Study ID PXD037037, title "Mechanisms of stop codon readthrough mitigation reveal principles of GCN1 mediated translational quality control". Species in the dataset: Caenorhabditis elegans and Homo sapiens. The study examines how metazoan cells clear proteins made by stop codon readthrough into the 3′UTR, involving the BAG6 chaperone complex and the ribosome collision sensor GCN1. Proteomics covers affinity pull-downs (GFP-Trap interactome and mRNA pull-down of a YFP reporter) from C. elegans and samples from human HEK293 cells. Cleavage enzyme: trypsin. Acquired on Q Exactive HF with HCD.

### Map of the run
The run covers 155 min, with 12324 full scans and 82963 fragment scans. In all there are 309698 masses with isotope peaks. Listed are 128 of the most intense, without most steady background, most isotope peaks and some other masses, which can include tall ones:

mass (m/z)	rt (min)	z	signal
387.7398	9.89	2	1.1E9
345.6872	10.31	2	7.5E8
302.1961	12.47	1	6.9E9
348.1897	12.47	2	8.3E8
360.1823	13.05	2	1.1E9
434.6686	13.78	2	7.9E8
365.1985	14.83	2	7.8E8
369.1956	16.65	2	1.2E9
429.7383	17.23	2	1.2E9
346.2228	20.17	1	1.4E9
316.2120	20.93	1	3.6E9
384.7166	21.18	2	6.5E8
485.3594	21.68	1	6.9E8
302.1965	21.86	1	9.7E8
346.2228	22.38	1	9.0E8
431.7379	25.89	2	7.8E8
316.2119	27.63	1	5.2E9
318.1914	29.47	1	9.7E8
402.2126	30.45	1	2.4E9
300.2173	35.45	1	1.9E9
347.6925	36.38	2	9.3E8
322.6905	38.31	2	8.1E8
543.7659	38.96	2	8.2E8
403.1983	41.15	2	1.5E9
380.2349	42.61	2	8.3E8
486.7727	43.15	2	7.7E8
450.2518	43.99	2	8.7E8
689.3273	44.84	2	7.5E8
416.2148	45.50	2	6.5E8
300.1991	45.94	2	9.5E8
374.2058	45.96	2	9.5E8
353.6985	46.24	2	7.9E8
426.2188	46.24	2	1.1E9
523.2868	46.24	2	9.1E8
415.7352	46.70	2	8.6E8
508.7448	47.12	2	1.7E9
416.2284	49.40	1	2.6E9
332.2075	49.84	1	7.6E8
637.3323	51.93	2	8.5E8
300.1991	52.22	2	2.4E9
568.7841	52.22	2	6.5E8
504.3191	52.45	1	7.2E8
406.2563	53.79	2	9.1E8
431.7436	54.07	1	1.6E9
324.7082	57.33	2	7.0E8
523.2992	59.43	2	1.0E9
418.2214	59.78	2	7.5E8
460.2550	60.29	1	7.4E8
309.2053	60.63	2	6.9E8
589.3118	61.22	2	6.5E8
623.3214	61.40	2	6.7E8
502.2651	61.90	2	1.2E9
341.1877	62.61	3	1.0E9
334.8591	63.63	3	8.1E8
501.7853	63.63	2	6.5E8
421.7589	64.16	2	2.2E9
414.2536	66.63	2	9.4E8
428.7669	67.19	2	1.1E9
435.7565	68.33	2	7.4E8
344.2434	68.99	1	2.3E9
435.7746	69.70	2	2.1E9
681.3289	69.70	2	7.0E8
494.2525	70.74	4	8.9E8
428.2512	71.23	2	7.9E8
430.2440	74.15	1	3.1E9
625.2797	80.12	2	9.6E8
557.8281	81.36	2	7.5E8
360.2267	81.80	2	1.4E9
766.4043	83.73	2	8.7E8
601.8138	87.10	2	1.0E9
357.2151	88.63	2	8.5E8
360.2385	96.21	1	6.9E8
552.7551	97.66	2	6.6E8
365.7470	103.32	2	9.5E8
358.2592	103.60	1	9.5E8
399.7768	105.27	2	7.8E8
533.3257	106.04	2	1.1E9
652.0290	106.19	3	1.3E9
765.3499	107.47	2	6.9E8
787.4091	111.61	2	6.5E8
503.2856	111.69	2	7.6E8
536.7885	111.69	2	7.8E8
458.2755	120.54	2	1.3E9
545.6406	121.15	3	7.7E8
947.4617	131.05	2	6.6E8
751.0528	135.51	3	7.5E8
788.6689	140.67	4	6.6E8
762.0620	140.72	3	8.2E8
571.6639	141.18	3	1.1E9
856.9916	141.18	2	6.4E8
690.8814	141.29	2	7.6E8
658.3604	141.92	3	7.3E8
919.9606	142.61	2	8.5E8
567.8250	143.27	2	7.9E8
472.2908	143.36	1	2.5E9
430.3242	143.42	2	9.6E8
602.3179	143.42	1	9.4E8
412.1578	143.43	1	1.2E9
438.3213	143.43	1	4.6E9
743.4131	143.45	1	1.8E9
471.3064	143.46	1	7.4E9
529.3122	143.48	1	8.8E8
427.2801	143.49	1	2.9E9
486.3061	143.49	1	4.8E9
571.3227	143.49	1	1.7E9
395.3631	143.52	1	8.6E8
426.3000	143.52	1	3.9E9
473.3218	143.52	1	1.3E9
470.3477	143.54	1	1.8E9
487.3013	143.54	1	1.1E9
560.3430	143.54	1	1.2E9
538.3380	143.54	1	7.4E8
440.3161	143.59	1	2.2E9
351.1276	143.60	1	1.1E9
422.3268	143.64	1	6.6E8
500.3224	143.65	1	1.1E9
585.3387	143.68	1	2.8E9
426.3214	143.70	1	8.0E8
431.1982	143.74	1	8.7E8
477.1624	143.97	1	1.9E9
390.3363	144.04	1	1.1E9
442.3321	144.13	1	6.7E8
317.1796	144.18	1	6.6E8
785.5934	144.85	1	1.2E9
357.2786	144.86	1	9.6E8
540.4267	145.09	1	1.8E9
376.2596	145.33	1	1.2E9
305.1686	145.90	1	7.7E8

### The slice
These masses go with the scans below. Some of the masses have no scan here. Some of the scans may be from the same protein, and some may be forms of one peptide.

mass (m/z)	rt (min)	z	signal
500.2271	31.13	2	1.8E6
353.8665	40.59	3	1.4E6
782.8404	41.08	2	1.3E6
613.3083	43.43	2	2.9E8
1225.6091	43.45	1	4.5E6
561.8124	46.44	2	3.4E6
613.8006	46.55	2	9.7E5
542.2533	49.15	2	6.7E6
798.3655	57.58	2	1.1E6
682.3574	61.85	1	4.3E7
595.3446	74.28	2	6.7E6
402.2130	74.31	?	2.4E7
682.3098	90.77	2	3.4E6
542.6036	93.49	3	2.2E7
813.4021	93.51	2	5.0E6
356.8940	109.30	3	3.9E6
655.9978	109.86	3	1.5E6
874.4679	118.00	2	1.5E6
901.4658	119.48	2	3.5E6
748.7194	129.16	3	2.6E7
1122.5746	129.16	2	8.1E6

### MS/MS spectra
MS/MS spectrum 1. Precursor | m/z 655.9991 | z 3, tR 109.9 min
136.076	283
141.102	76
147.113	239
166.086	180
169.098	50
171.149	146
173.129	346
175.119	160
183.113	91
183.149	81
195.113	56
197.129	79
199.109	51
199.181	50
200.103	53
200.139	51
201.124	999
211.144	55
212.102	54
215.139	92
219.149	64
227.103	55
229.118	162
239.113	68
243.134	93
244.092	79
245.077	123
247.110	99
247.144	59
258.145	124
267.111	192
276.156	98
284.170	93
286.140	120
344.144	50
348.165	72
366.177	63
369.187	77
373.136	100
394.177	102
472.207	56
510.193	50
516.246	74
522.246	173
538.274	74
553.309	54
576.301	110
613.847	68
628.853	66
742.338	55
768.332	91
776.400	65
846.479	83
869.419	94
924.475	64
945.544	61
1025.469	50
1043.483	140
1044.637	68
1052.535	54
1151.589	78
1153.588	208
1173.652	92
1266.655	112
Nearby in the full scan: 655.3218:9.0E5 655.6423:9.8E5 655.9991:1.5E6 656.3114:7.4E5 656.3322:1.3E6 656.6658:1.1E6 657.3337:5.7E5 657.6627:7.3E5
Peaks accounted for:
mz,ion
136.076,immonium Y
147.113,y1
201.124,a2
229.118,b2
244.092,int(GAD)
258.145,a3
286.140,b3
344.144,int(DEV)
373.136,int(GADE)
472.207,b5
553.309,y4
869.419,y15 2+
924.475,y7
1025.469,b10-NH3
1052.535,y8
1153.588,y9
1266.655,y10
Ranking:
1) DLGADEVITQEELYSRK	high

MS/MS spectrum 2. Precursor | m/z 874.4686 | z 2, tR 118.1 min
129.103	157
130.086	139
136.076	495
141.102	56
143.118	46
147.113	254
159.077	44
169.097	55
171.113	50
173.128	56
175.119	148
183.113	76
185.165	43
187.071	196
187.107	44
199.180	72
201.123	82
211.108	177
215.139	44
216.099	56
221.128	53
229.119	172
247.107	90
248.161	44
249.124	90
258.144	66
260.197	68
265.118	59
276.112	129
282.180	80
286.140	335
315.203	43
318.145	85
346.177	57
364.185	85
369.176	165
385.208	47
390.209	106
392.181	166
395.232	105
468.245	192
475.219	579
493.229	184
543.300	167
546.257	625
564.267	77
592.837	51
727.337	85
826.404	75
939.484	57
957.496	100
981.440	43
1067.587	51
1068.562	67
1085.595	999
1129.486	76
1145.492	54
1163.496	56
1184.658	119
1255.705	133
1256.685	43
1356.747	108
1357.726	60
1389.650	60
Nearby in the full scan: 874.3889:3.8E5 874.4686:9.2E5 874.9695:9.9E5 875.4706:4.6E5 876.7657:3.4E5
Peaks accounted for:
mz,ion
129.103,y1-H2O
130.086,y1-NH3
136.076,immonium Y
143.118,int(AV-CO)
147.113,y1
169.097,int(VS-H2O)
171.113,int(AV)
187.107,int(VS)
201.123,a2
211.108,b2-H2O
229.119,b2
247.107,int(YT-H2O)
260.197,y2
265.118,int(YT)
364.185,a3
392.181,b3
475.219,b4-H2O
493.229,b4
543.300,y10 2+
546.257,b5-H2O
564.267,b5
592.837,y11 2+
1067.587,y10-H2O
1068.562,y10-NH3
1085.595,y10
1184.658,y11
1255.705,y12
1356.747,y13
Ranking:
1) [Acetyl]-SVYTAVPGVSRDDVIK	high

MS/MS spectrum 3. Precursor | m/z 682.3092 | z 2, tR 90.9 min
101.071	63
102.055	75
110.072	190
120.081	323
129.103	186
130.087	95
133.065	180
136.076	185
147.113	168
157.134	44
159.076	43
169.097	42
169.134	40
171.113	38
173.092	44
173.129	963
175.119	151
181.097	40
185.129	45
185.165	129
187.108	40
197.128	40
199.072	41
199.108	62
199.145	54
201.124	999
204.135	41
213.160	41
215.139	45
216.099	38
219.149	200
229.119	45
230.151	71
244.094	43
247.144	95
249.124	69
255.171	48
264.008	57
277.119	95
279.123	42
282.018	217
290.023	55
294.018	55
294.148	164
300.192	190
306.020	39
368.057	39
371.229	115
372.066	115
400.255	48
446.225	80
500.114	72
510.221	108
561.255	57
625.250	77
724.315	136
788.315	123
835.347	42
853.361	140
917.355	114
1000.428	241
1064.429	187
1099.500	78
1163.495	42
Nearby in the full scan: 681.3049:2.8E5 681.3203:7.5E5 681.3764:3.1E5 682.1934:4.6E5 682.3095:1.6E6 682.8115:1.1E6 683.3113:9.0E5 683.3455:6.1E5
Peaks accounted for:
mz,ion
102.055,immonium E
120.081,immonium F
129.103,y1-H2O
130.087,y1-NH3
136.076,immonium Y
147.113,y1
173.129,a2
185.165,int(LV-CO)
201.124,b2
213.160,int(LV)
219.149,int(VF-CO)
230.151,y2-CH4SO
247.144,int(VF)
277.119,y2-NH3
294.148,y2
300.192,b3
446.225,y4-CH4SO
510.221,y4
561.255,y5-CH4SO
625.250,y5
724.315,y6-CH4SO
788.315,y6
853.361,y7-CH4SO
917.355,y7
1000.428,y8-CH4SO
1064.429,y8
1099.500,y9-CH4SO
1163.495,y9
Ranking:
1) SLVFEYDSEM[Oxidation]K	high

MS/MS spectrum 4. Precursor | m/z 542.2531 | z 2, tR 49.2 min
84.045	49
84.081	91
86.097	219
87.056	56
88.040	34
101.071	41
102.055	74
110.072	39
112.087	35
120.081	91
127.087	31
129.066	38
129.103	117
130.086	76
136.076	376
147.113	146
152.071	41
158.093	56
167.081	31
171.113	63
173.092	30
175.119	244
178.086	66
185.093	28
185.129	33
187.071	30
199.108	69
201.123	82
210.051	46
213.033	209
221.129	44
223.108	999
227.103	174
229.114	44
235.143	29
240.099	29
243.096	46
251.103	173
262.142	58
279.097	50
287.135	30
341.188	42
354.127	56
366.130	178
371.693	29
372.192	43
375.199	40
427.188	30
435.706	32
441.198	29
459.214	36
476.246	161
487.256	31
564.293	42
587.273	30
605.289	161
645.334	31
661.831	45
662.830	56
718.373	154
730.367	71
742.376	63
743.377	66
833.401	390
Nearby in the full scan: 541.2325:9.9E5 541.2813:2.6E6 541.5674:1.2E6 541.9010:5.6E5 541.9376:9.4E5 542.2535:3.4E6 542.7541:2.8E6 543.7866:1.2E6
Peaks accounted for:
mz,ion
84.045,immonium E-H2O
86.097,immonium L/I
88.040,immonium D
102.055,immonium E
112.087,immonium R-NH3
136.076,immonium Y
158.093,y1-NH3
173.092,int(TA)
175.119,y1
223.108,a2
251.103,b2
279.097,int(YD)
287.135,y2-NH3
366.130,b3
375.199,y3
476.246,y4
587.273,y5-H2O
605.289,y5
718.373,y6
833.401,y7
Ranking:
1) SYDLETAER	high

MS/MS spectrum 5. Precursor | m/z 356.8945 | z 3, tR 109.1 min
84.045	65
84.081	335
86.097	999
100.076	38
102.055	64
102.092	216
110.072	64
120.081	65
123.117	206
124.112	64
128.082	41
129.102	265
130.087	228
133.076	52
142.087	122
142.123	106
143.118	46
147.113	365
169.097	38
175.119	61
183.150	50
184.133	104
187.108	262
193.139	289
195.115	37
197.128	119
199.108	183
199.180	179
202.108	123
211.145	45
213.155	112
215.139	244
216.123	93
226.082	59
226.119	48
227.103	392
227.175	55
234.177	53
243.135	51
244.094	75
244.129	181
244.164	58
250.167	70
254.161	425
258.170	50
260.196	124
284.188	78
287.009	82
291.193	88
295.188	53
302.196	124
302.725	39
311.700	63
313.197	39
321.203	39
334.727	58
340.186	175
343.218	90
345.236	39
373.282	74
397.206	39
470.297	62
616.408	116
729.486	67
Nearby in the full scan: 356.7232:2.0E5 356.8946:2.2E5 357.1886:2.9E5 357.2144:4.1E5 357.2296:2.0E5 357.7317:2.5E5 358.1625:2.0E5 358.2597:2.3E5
Peaks accounted for:
mz,ion
84.045,immonium E-H2O
84.081,immonium K-NH3
86.097,immonium L/I
102.055,immonium E
129.102,y1-H2O
130.087,y1-NH3
147.113,y1
199.108,a2
227.103,b2
260.196,y2
340.186,b3
373.282,y3
470.297,int(IIGK[Carboxymethyl])
616.408,y5
729.486,y6
Ranking:
1) PEIIGK[Carboxymethyl]LLK	medium

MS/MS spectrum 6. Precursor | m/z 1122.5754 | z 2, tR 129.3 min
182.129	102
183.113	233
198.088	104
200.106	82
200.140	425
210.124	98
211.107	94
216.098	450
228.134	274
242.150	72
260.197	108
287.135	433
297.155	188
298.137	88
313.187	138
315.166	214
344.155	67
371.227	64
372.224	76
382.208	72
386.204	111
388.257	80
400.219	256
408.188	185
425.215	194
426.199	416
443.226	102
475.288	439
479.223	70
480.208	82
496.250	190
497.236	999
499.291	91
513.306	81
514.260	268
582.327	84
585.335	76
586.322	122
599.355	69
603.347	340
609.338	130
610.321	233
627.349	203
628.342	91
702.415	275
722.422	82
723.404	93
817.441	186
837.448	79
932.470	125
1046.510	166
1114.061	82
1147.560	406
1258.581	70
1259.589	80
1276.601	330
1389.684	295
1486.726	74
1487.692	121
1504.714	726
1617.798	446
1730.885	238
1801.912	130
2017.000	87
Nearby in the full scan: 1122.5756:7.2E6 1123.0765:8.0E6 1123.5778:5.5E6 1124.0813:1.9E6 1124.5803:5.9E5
Peaks accounted for:
mz,ion
198.088,int(SQ-H2O)
200.140,a2
210.124,b2-H2O
211.107,b2-NH3
216.098,int(SQ)
228.134,b2
242.150,int(QL)
260.197,y2
287.135,int(SQA)
297.155,b3-H2O
298.137,b3-NH3
313.187,int(QAL)
315.166,b3
344.155,int(QSQ)
371.227,y3-NH3
386.204,int(VSQA)
388.257,y3
400.219,int(SQAL)
425.215,b4-H2O
426.199,b4-NH3
443.226,b4
475.288,y4
496.250,b5-H2O
497.236,b5-NH3
514.260,b5
585.335,y5-H2O
586.322,y5-NH3
599.355,a6
603.347,y5
609.338,b6-H2O
610.321,b6-NH3
627.349,b6
702.415,y6
722.422,b7-H2O
723.404,b7-NH3
817.441,y7
837.448,b8-H2O
932.470,y8
1046.510,y9
1114.061,parent-NH3 2+
1147.560,y10
1258.581,y11-H2O
1259.589,y11-H2O isotope
1276.601,y11
1389.684,y12
1487.692,y13-NH3
1504.714,y13
1617.798,y14
1730.885,y15
1801.912,y16
2017.000,y18
Ranking:
1) QVSQALIDLETNDDVQSQLK	high

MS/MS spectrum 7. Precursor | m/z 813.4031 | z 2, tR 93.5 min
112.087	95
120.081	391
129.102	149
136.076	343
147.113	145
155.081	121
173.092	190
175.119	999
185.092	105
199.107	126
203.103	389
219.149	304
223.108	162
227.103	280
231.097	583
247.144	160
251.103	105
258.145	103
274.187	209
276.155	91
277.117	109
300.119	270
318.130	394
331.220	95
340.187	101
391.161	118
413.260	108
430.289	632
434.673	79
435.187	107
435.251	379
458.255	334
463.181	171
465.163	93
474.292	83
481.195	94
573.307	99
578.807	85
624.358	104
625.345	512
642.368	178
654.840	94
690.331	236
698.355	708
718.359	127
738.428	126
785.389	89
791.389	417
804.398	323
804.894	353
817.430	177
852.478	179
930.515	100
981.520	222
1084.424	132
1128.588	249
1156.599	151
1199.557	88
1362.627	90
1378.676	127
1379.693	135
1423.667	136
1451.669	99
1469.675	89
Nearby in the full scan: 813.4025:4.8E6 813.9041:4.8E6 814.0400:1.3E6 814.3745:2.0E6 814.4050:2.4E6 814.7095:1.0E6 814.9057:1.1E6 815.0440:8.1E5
Peaks accounted for:
mz,ion
112.087,immonium R-NH3
120.081,immonium F
136.076,immonium Y
175.119,y1
203.103,a2
223.108,int(SY-CO)
231.097,b2
251.103,int(SY)
274.187,y2
277.117,int(FE)
300.119,b3-H2O
318.130,b3
391.161,int(FEN)
413.260,y3-NH3
430.289,y3
435.251,y7 2+
463.181,b4-H2O
481.195,b4
573.307,y9 2+
624.358,y5-H2O
625.345,y5-NH3
642.368,y5
654.840,y10 2+
698.355,y11 2+
738.428,y6-NH3
804.398,parent-H2O 2+
804.894,parent-NH3 2+
981.520,y8-NH3
1128.588,y9-NH3
1378.676,y11-NH3
1451.669,b12
Ranking:
1) TESYFENLPDRVR	high

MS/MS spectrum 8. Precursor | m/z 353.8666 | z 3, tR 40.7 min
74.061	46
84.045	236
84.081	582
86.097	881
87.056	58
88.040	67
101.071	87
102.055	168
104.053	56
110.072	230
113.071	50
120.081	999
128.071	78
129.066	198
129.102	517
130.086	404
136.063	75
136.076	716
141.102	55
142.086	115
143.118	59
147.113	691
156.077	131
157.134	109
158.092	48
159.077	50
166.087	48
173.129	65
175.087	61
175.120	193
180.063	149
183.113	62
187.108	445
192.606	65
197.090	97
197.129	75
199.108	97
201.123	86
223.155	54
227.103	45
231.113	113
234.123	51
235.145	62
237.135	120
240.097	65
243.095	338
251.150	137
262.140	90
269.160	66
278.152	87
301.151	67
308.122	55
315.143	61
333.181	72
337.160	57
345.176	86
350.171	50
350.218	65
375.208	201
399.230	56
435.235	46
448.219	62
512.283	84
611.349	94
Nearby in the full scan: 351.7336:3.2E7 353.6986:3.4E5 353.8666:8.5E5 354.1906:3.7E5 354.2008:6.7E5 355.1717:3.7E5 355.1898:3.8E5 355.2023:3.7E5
Peaks accounted for:
mz,ion
74.061,y1 2+
84.081,immonium K-NH3
86.097,immonium L/I
88.040,immonium D
110.072,immonium H
129.102,y1-H2O
130.086,y1-NH3
136.076,immonium Y
147.113,y1
235.145,a2
262.140,y2
350.218,int(VHL)
399.230,y6 2+
512.283,y4
611.349,y5
Ranking:
1) VYK[Carboxymethyl]VHLDK	medium

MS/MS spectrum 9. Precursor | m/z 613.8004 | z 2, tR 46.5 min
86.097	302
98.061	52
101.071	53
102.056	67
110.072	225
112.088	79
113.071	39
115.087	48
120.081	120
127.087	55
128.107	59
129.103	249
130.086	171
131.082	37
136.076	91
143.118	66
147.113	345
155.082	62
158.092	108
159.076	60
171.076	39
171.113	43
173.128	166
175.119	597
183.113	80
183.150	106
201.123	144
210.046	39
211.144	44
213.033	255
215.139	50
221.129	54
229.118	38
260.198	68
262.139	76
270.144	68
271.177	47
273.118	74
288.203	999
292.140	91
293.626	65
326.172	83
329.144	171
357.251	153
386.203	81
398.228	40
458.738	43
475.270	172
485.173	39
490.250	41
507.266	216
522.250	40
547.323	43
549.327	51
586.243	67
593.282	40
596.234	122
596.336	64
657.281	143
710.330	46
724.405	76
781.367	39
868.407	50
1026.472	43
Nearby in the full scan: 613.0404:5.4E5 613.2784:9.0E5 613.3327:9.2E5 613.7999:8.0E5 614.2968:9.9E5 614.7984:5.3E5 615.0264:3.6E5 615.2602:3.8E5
Peaks accounted for:
mz,ion
86.097,immonium L/I
129.103,y1-H2O
130.086,y1-NH3
136.076,immonium Y
147.113,y1
173.128,a2
183.113,b2-H2O
201.123,b2
262.139,y2
270.144,b3-H2O
490.250,y4
710.330,y6
781.367,y7
868.407,y8
1026.472,y10
Ranking:
1) VTSASAGYDLN[Deamidated]K	high

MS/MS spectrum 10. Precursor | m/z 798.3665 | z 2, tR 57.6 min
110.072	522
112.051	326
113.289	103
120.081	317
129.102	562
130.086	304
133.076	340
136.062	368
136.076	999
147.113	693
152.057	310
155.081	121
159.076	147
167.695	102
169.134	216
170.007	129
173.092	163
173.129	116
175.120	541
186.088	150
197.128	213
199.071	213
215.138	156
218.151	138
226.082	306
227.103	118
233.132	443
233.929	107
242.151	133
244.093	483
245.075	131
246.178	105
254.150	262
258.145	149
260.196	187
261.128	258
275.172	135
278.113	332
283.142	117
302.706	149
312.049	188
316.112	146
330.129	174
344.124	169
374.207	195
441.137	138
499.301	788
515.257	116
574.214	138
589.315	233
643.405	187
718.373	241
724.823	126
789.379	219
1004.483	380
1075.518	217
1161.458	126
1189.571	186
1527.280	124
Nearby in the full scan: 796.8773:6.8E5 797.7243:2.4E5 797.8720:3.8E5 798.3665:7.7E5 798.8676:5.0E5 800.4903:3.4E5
Peaks accounted for:
mz,ion
129.102,y1-H2O
130.086,y1-NH3
136.076,immonium Y
147.113,y1
226.082,b2-H2O
244.093,b2
260.196,y2
330.129,int(EAE)
589.315,y5
718.373,y6
724.823,y13-H2O 2+
1004.483,y9
1075.518,y10
1189.571,y11
Ranking:
1) ENYNATNAEAEELK	high

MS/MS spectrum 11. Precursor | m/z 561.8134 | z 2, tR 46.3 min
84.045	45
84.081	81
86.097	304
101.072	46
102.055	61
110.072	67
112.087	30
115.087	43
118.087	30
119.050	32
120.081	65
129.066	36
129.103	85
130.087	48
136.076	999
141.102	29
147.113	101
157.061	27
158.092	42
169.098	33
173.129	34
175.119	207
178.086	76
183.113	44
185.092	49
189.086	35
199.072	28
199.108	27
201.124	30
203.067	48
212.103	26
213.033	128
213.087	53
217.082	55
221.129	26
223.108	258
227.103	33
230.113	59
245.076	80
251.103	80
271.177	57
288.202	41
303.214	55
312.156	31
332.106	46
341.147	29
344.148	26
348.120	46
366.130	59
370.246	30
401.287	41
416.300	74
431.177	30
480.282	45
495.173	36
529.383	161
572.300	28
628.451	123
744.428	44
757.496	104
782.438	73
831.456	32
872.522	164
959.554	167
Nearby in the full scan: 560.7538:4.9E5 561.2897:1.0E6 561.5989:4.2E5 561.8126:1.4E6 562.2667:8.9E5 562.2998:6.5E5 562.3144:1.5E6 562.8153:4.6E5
Peaks accounted for: nothing assigned
Ranking: no confident match

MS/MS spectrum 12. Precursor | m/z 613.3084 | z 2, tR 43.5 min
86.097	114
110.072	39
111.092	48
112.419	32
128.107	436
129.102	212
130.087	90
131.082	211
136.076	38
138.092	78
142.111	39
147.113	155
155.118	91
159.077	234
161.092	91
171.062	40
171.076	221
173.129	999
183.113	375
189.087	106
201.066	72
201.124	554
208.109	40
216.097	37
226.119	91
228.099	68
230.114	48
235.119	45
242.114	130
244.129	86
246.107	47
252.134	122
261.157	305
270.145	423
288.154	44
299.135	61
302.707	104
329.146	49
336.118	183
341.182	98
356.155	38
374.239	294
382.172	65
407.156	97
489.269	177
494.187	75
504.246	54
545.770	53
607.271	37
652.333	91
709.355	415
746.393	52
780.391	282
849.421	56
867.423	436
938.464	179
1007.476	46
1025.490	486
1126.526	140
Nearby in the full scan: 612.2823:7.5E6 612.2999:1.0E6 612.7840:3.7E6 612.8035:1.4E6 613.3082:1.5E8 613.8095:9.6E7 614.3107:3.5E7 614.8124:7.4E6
Relative to scan 9, the neutral mass is about 0.98 Da lighter. Shared peaks include that scan's b2 and y1. Shifted by that mass: that scan's y2 to 261.157, y4 to 489.269, y6 to 709.355, y7 to 780.391, y8 to 867.423.
Peaks accounted for:
mz,ion
86.097,immonium L/I
129.102,y1-H2O
130.087,y1-NH3
131.082,int(SA-CO)
136.076,immonium Y
147.113,y1
159.077,int(SA)
161.092,int(TS-CO)
171.076,int(TS-H2O)
173.129,a2
183.113,b2-H2O
189.087,int(TS)
201.124,b2
216.097,int(SAG)
228.099,int(SAS-H2O)
230.114,int(ASA)
244.129,y2-NH3
246.107,int(SAS)
261.157,y2
270.145,b3-H2O
288.154,b3
336.118,int(GYD)
341.182,b4-H2O
374.239,y3
407.156,int(AGYD)
489.269,y4
504.246,y10-H2O 2+
652.333,y5
709.355,y6
780.391,y7
849.421,y8-H2O
867.423,y8
938.464,y9
1007.476,y10-H2O
1025.490,y10
Ranking:
1) VTSASAGYDLNK	high

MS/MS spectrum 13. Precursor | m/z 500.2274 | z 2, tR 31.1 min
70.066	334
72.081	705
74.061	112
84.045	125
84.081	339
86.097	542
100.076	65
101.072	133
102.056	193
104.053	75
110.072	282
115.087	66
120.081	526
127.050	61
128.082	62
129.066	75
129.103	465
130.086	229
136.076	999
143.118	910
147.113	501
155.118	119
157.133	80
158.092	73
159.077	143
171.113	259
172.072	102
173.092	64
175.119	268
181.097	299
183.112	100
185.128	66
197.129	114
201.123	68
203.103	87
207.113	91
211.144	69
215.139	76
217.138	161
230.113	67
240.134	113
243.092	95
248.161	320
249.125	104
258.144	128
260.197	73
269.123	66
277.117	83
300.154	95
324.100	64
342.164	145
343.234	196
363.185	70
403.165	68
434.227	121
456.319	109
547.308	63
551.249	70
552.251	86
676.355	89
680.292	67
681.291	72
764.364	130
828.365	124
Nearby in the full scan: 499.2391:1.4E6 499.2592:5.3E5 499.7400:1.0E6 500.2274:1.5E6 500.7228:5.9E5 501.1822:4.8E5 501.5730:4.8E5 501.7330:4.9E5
Peaks accounted for:
mz,ion
74.061,immonium T
84.045,immonium E-H2O
84.081,immonium K-NH3
86.097,immonium L/I
102.056,immonium E
129.103,y1-H2O
130.086,y1-NH3
136.076,immonium Y
147.113,y1
248.161,y2
300.154,int(IAD)
324.100,b2
363.185,y3
403.165,int(C[Carbamidomethyl]EI)
434.227,y4
547.308,y5
676.355,y6
Ranking:
1) YC[Carbamidomethyl]EIADTK	high

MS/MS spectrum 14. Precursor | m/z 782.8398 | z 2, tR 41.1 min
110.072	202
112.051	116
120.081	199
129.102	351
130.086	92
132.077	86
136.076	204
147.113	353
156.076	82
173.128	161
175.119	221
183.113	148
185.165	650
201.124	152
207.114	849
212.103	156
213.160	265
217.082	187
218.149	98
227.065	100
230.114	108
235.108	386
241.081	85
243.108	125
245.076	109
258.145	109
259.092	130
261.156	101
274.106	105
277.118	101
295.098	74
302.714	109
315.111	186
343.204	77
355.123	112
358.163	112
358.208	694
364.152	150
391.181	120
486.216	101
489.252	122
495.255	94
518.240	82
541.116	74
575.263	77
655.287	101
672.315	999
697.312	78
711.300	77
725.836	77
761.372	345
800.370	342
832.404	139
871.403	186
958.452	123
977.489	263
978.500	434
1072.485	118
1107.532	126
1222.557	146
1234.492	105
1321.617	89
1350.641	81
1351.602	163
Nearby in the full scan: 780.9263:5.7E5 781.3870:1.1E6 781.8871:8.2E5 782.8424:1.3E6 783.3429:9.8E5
Peaks accounted for:
mz,ion
120.081,immonium F
129.102,y1-H2O
130.086,y1-NH3
147.113,y1
207.114,a2
235.108,b2
261.156,y2
315.111,int(PGC[Carbamidomethyl])
358.208,y3
364.152,b3
518.240,y4
575.263,y5
655.287,y6-NH3
672.315,y6
800.370,y8
871.403,y9
958.452,y10
1072.485,y11
Ranking:
1) SFEENSAGAPGC[Carbamidomethyl]PNK	high

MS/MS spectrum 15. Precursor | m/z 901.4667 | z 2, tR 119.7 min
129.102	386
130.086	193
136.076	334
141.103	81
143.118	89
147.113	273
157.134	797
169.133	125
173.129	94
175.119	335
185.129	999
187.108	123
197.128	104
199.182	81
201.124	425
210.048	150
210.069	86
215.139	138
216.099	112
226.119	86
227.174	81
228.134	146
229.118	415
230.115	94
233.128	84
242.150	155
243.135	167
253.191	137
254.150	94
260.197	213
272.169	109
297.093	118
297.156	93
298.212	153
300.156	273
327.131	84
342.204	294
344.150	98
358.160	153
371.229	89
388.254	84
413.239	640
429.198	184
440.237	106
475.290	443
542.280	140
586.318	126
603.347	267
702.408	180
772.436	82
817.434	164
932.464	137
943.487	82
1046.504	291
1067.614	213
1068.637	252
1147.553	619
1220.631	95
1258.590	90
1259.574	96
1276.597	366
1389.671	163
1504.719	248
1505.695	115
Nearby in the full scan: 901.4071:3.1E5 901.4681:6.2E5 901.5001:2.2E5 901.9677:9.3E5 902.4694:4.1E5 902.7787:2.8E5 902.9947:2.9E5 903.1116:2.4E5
Relative to scan 6, this peptide measures about 442.22 Da lighter. The peaks in common include that scan's y6, y7, y8, y9, y10, y11, y12 and y13. Shifted by that mass: that scan's b6 to 185.129 (b2 here).
Peaks accounted for:
mz,ion
129.102,y1-H2O
130.086,y1-NH3
147.113,y1
157.134,a2
185.129,b2
199.182,int(LI-CO)
201.124,int(ID-CO)
215.139,int(LE-CO)
216.099,int(TN)
227.174,int(LI)
228.134,int(VQ)
229.118,int(ID)
242.150,int(QL)
243.135,int(LE)
260.197,y2
298.212,b3
358.160,int(DLE)
371.229,y3-NH3
388.254,y3
413.239,b4
475.290,y4
586.318,y5-NH3
603.347,y5
702.408,y6
817.434,y7
932.464,y8
1046.504,y9
1147.553,y10
1258.590,y11-H2O
1259.574,y11-NH3
1276.597,y11
1389.671,y12
1504.719,y13
Ranking:
1) ALIDLETNDDVQSQLK	high

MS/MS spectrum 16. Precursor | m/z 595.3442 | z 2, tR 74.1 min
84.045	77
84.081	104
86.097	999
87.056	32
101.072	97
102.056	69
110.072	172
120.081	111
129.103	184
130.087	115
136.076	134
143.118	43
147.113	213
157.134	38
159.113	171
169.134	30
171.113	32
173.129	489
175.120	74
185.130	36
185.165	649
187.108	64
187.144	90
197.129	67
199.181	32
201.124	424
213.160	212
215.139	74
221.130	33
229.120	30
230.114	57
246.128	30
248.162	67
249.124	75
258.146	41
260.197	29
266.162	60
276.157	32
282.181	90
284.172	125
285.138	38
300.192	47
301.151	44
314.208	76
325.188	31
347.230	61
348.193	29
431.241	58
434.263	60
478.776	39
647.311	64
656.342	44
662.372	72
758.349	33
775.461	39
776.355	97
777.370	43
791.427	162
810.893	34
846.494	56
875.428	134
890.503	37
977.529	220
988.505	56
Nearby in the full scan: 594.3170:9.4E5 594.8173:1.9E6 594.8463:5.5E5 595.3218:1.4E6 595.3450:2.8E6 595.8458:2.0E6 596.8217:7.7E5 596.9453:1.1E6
Peaks accounted for:
mz,ion
84.081,immonium K-NH3
86.097,immonium L/I
87.056,immonium N
129.103,y1-H2O
130.087,y1-NH3
147.113,y1
159.113,int(SV-CO)
185.165,a2
187.108,int(SV)
213.160,b2
260.197,y2
282.181,b3-H2O
300.192,b3
301.151,int(SNV)
347.230,y3
434.263,y4
791.427,y8
890.503,y9
977.529,y10
Ranking:
1) VISVGSNVSSIK	high
Probably co-isolated: SLIVESEFHK (2+), giving b2 201.124, y2 284.172, b3 314.208, y3 431.241, y6 776.355, y7 875.428

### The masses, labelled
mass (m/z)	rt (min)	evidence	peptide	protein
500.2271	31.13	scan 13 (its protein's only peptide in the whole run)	YC[Carbamidomethyl]EIADTK	EGF-like domain-containing protein (O16265) (rests on one peptide)
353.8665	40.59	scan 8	VYK[Carboxymethyl]VHLDK (uncertain)	rps-7, if the peptide is right
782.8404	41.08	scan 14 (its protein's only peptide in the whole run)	SFEENSAGAPGC[Carbamidomethyl]PNK	pqbp-1.1 (rests on one peptide)
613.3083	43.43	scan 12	VTSASAGYDLNK	vha-2
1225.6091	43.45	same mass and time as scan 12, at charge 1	VTSASAGYDLNK	vha-2
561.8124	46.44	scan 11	unknown	-
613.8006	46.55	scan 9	VTSASAGYDLN[Deamidated]K	vha-2
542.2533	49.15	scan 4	SYDLETAER	vha-2
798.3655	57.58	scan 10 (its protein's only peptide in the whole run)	ENYNATNAEAEELK	Rho GTPase-activating protein 26 (H2KZV6) (rests on one peptide)
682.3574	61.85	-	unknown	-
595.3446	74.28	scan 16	VISVGSNVSSIK	W09H1.5
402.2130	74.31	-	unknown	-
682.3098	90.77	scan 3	SLVFEYDSEM[Oxidation]K	Uncharacterized protein (O62390)
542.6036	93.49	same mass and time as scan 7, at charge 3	TESYFENLPDRVR	Uncharacterized protein (O62390)
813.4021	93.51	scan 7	TESYFENLPDRVR	Uncharacterized protein (O62390)
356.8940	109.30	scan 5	PEIIGK[Carboxymethyl]LLK (uncertain)	rps-7, if the peptide is right
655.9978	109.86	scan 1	DLGADEVITQEELYSRK	W09H1.5
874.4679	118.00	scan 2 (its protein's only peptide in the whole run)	[Acetyl]-SVYTAVPGVSRDDVIK	ADP/ATP translocase (P91270) (rests on one peptide)
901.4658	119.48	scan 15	ALIDLETNDDVQSQLK	rps-7
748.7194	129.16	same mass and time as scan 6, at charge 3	QVSQALIDLETNDDVQSQLK	rps-7
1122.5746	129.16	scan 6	QVSQALIDLETNDDVQSQLK	rps-7

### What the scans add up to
- Scans 1 and 16: 2 peptides of Enoyl-[acyl-carrier-protein] reductase, mitochondrial (W09H1.5, O45903). These scans cover residues 87-98 and 205-221 of its 344 residues.
- Scans 3 and 7: 2 peptides of Uncharacterized protein (CELE_W01F3.2, O62390). These scans cover residues 253-265 and 282-292 of its 307 residues.
- Scans 4, 9 and 12: 2 peptides of V-type proton ATPase 16 kDa proteolipid subunit c 2 (vha-2, C0HLB3). These scans cover residues 2-10 and 83-94 of its 161 residues.
- Scans 6 and 15: 2 peptides of Small ribosomal subunit protein eS7 (rps-7, Q23312). These scans cover residues 22-41 of its 194 residues. Scans 5 and 8 may belong here too.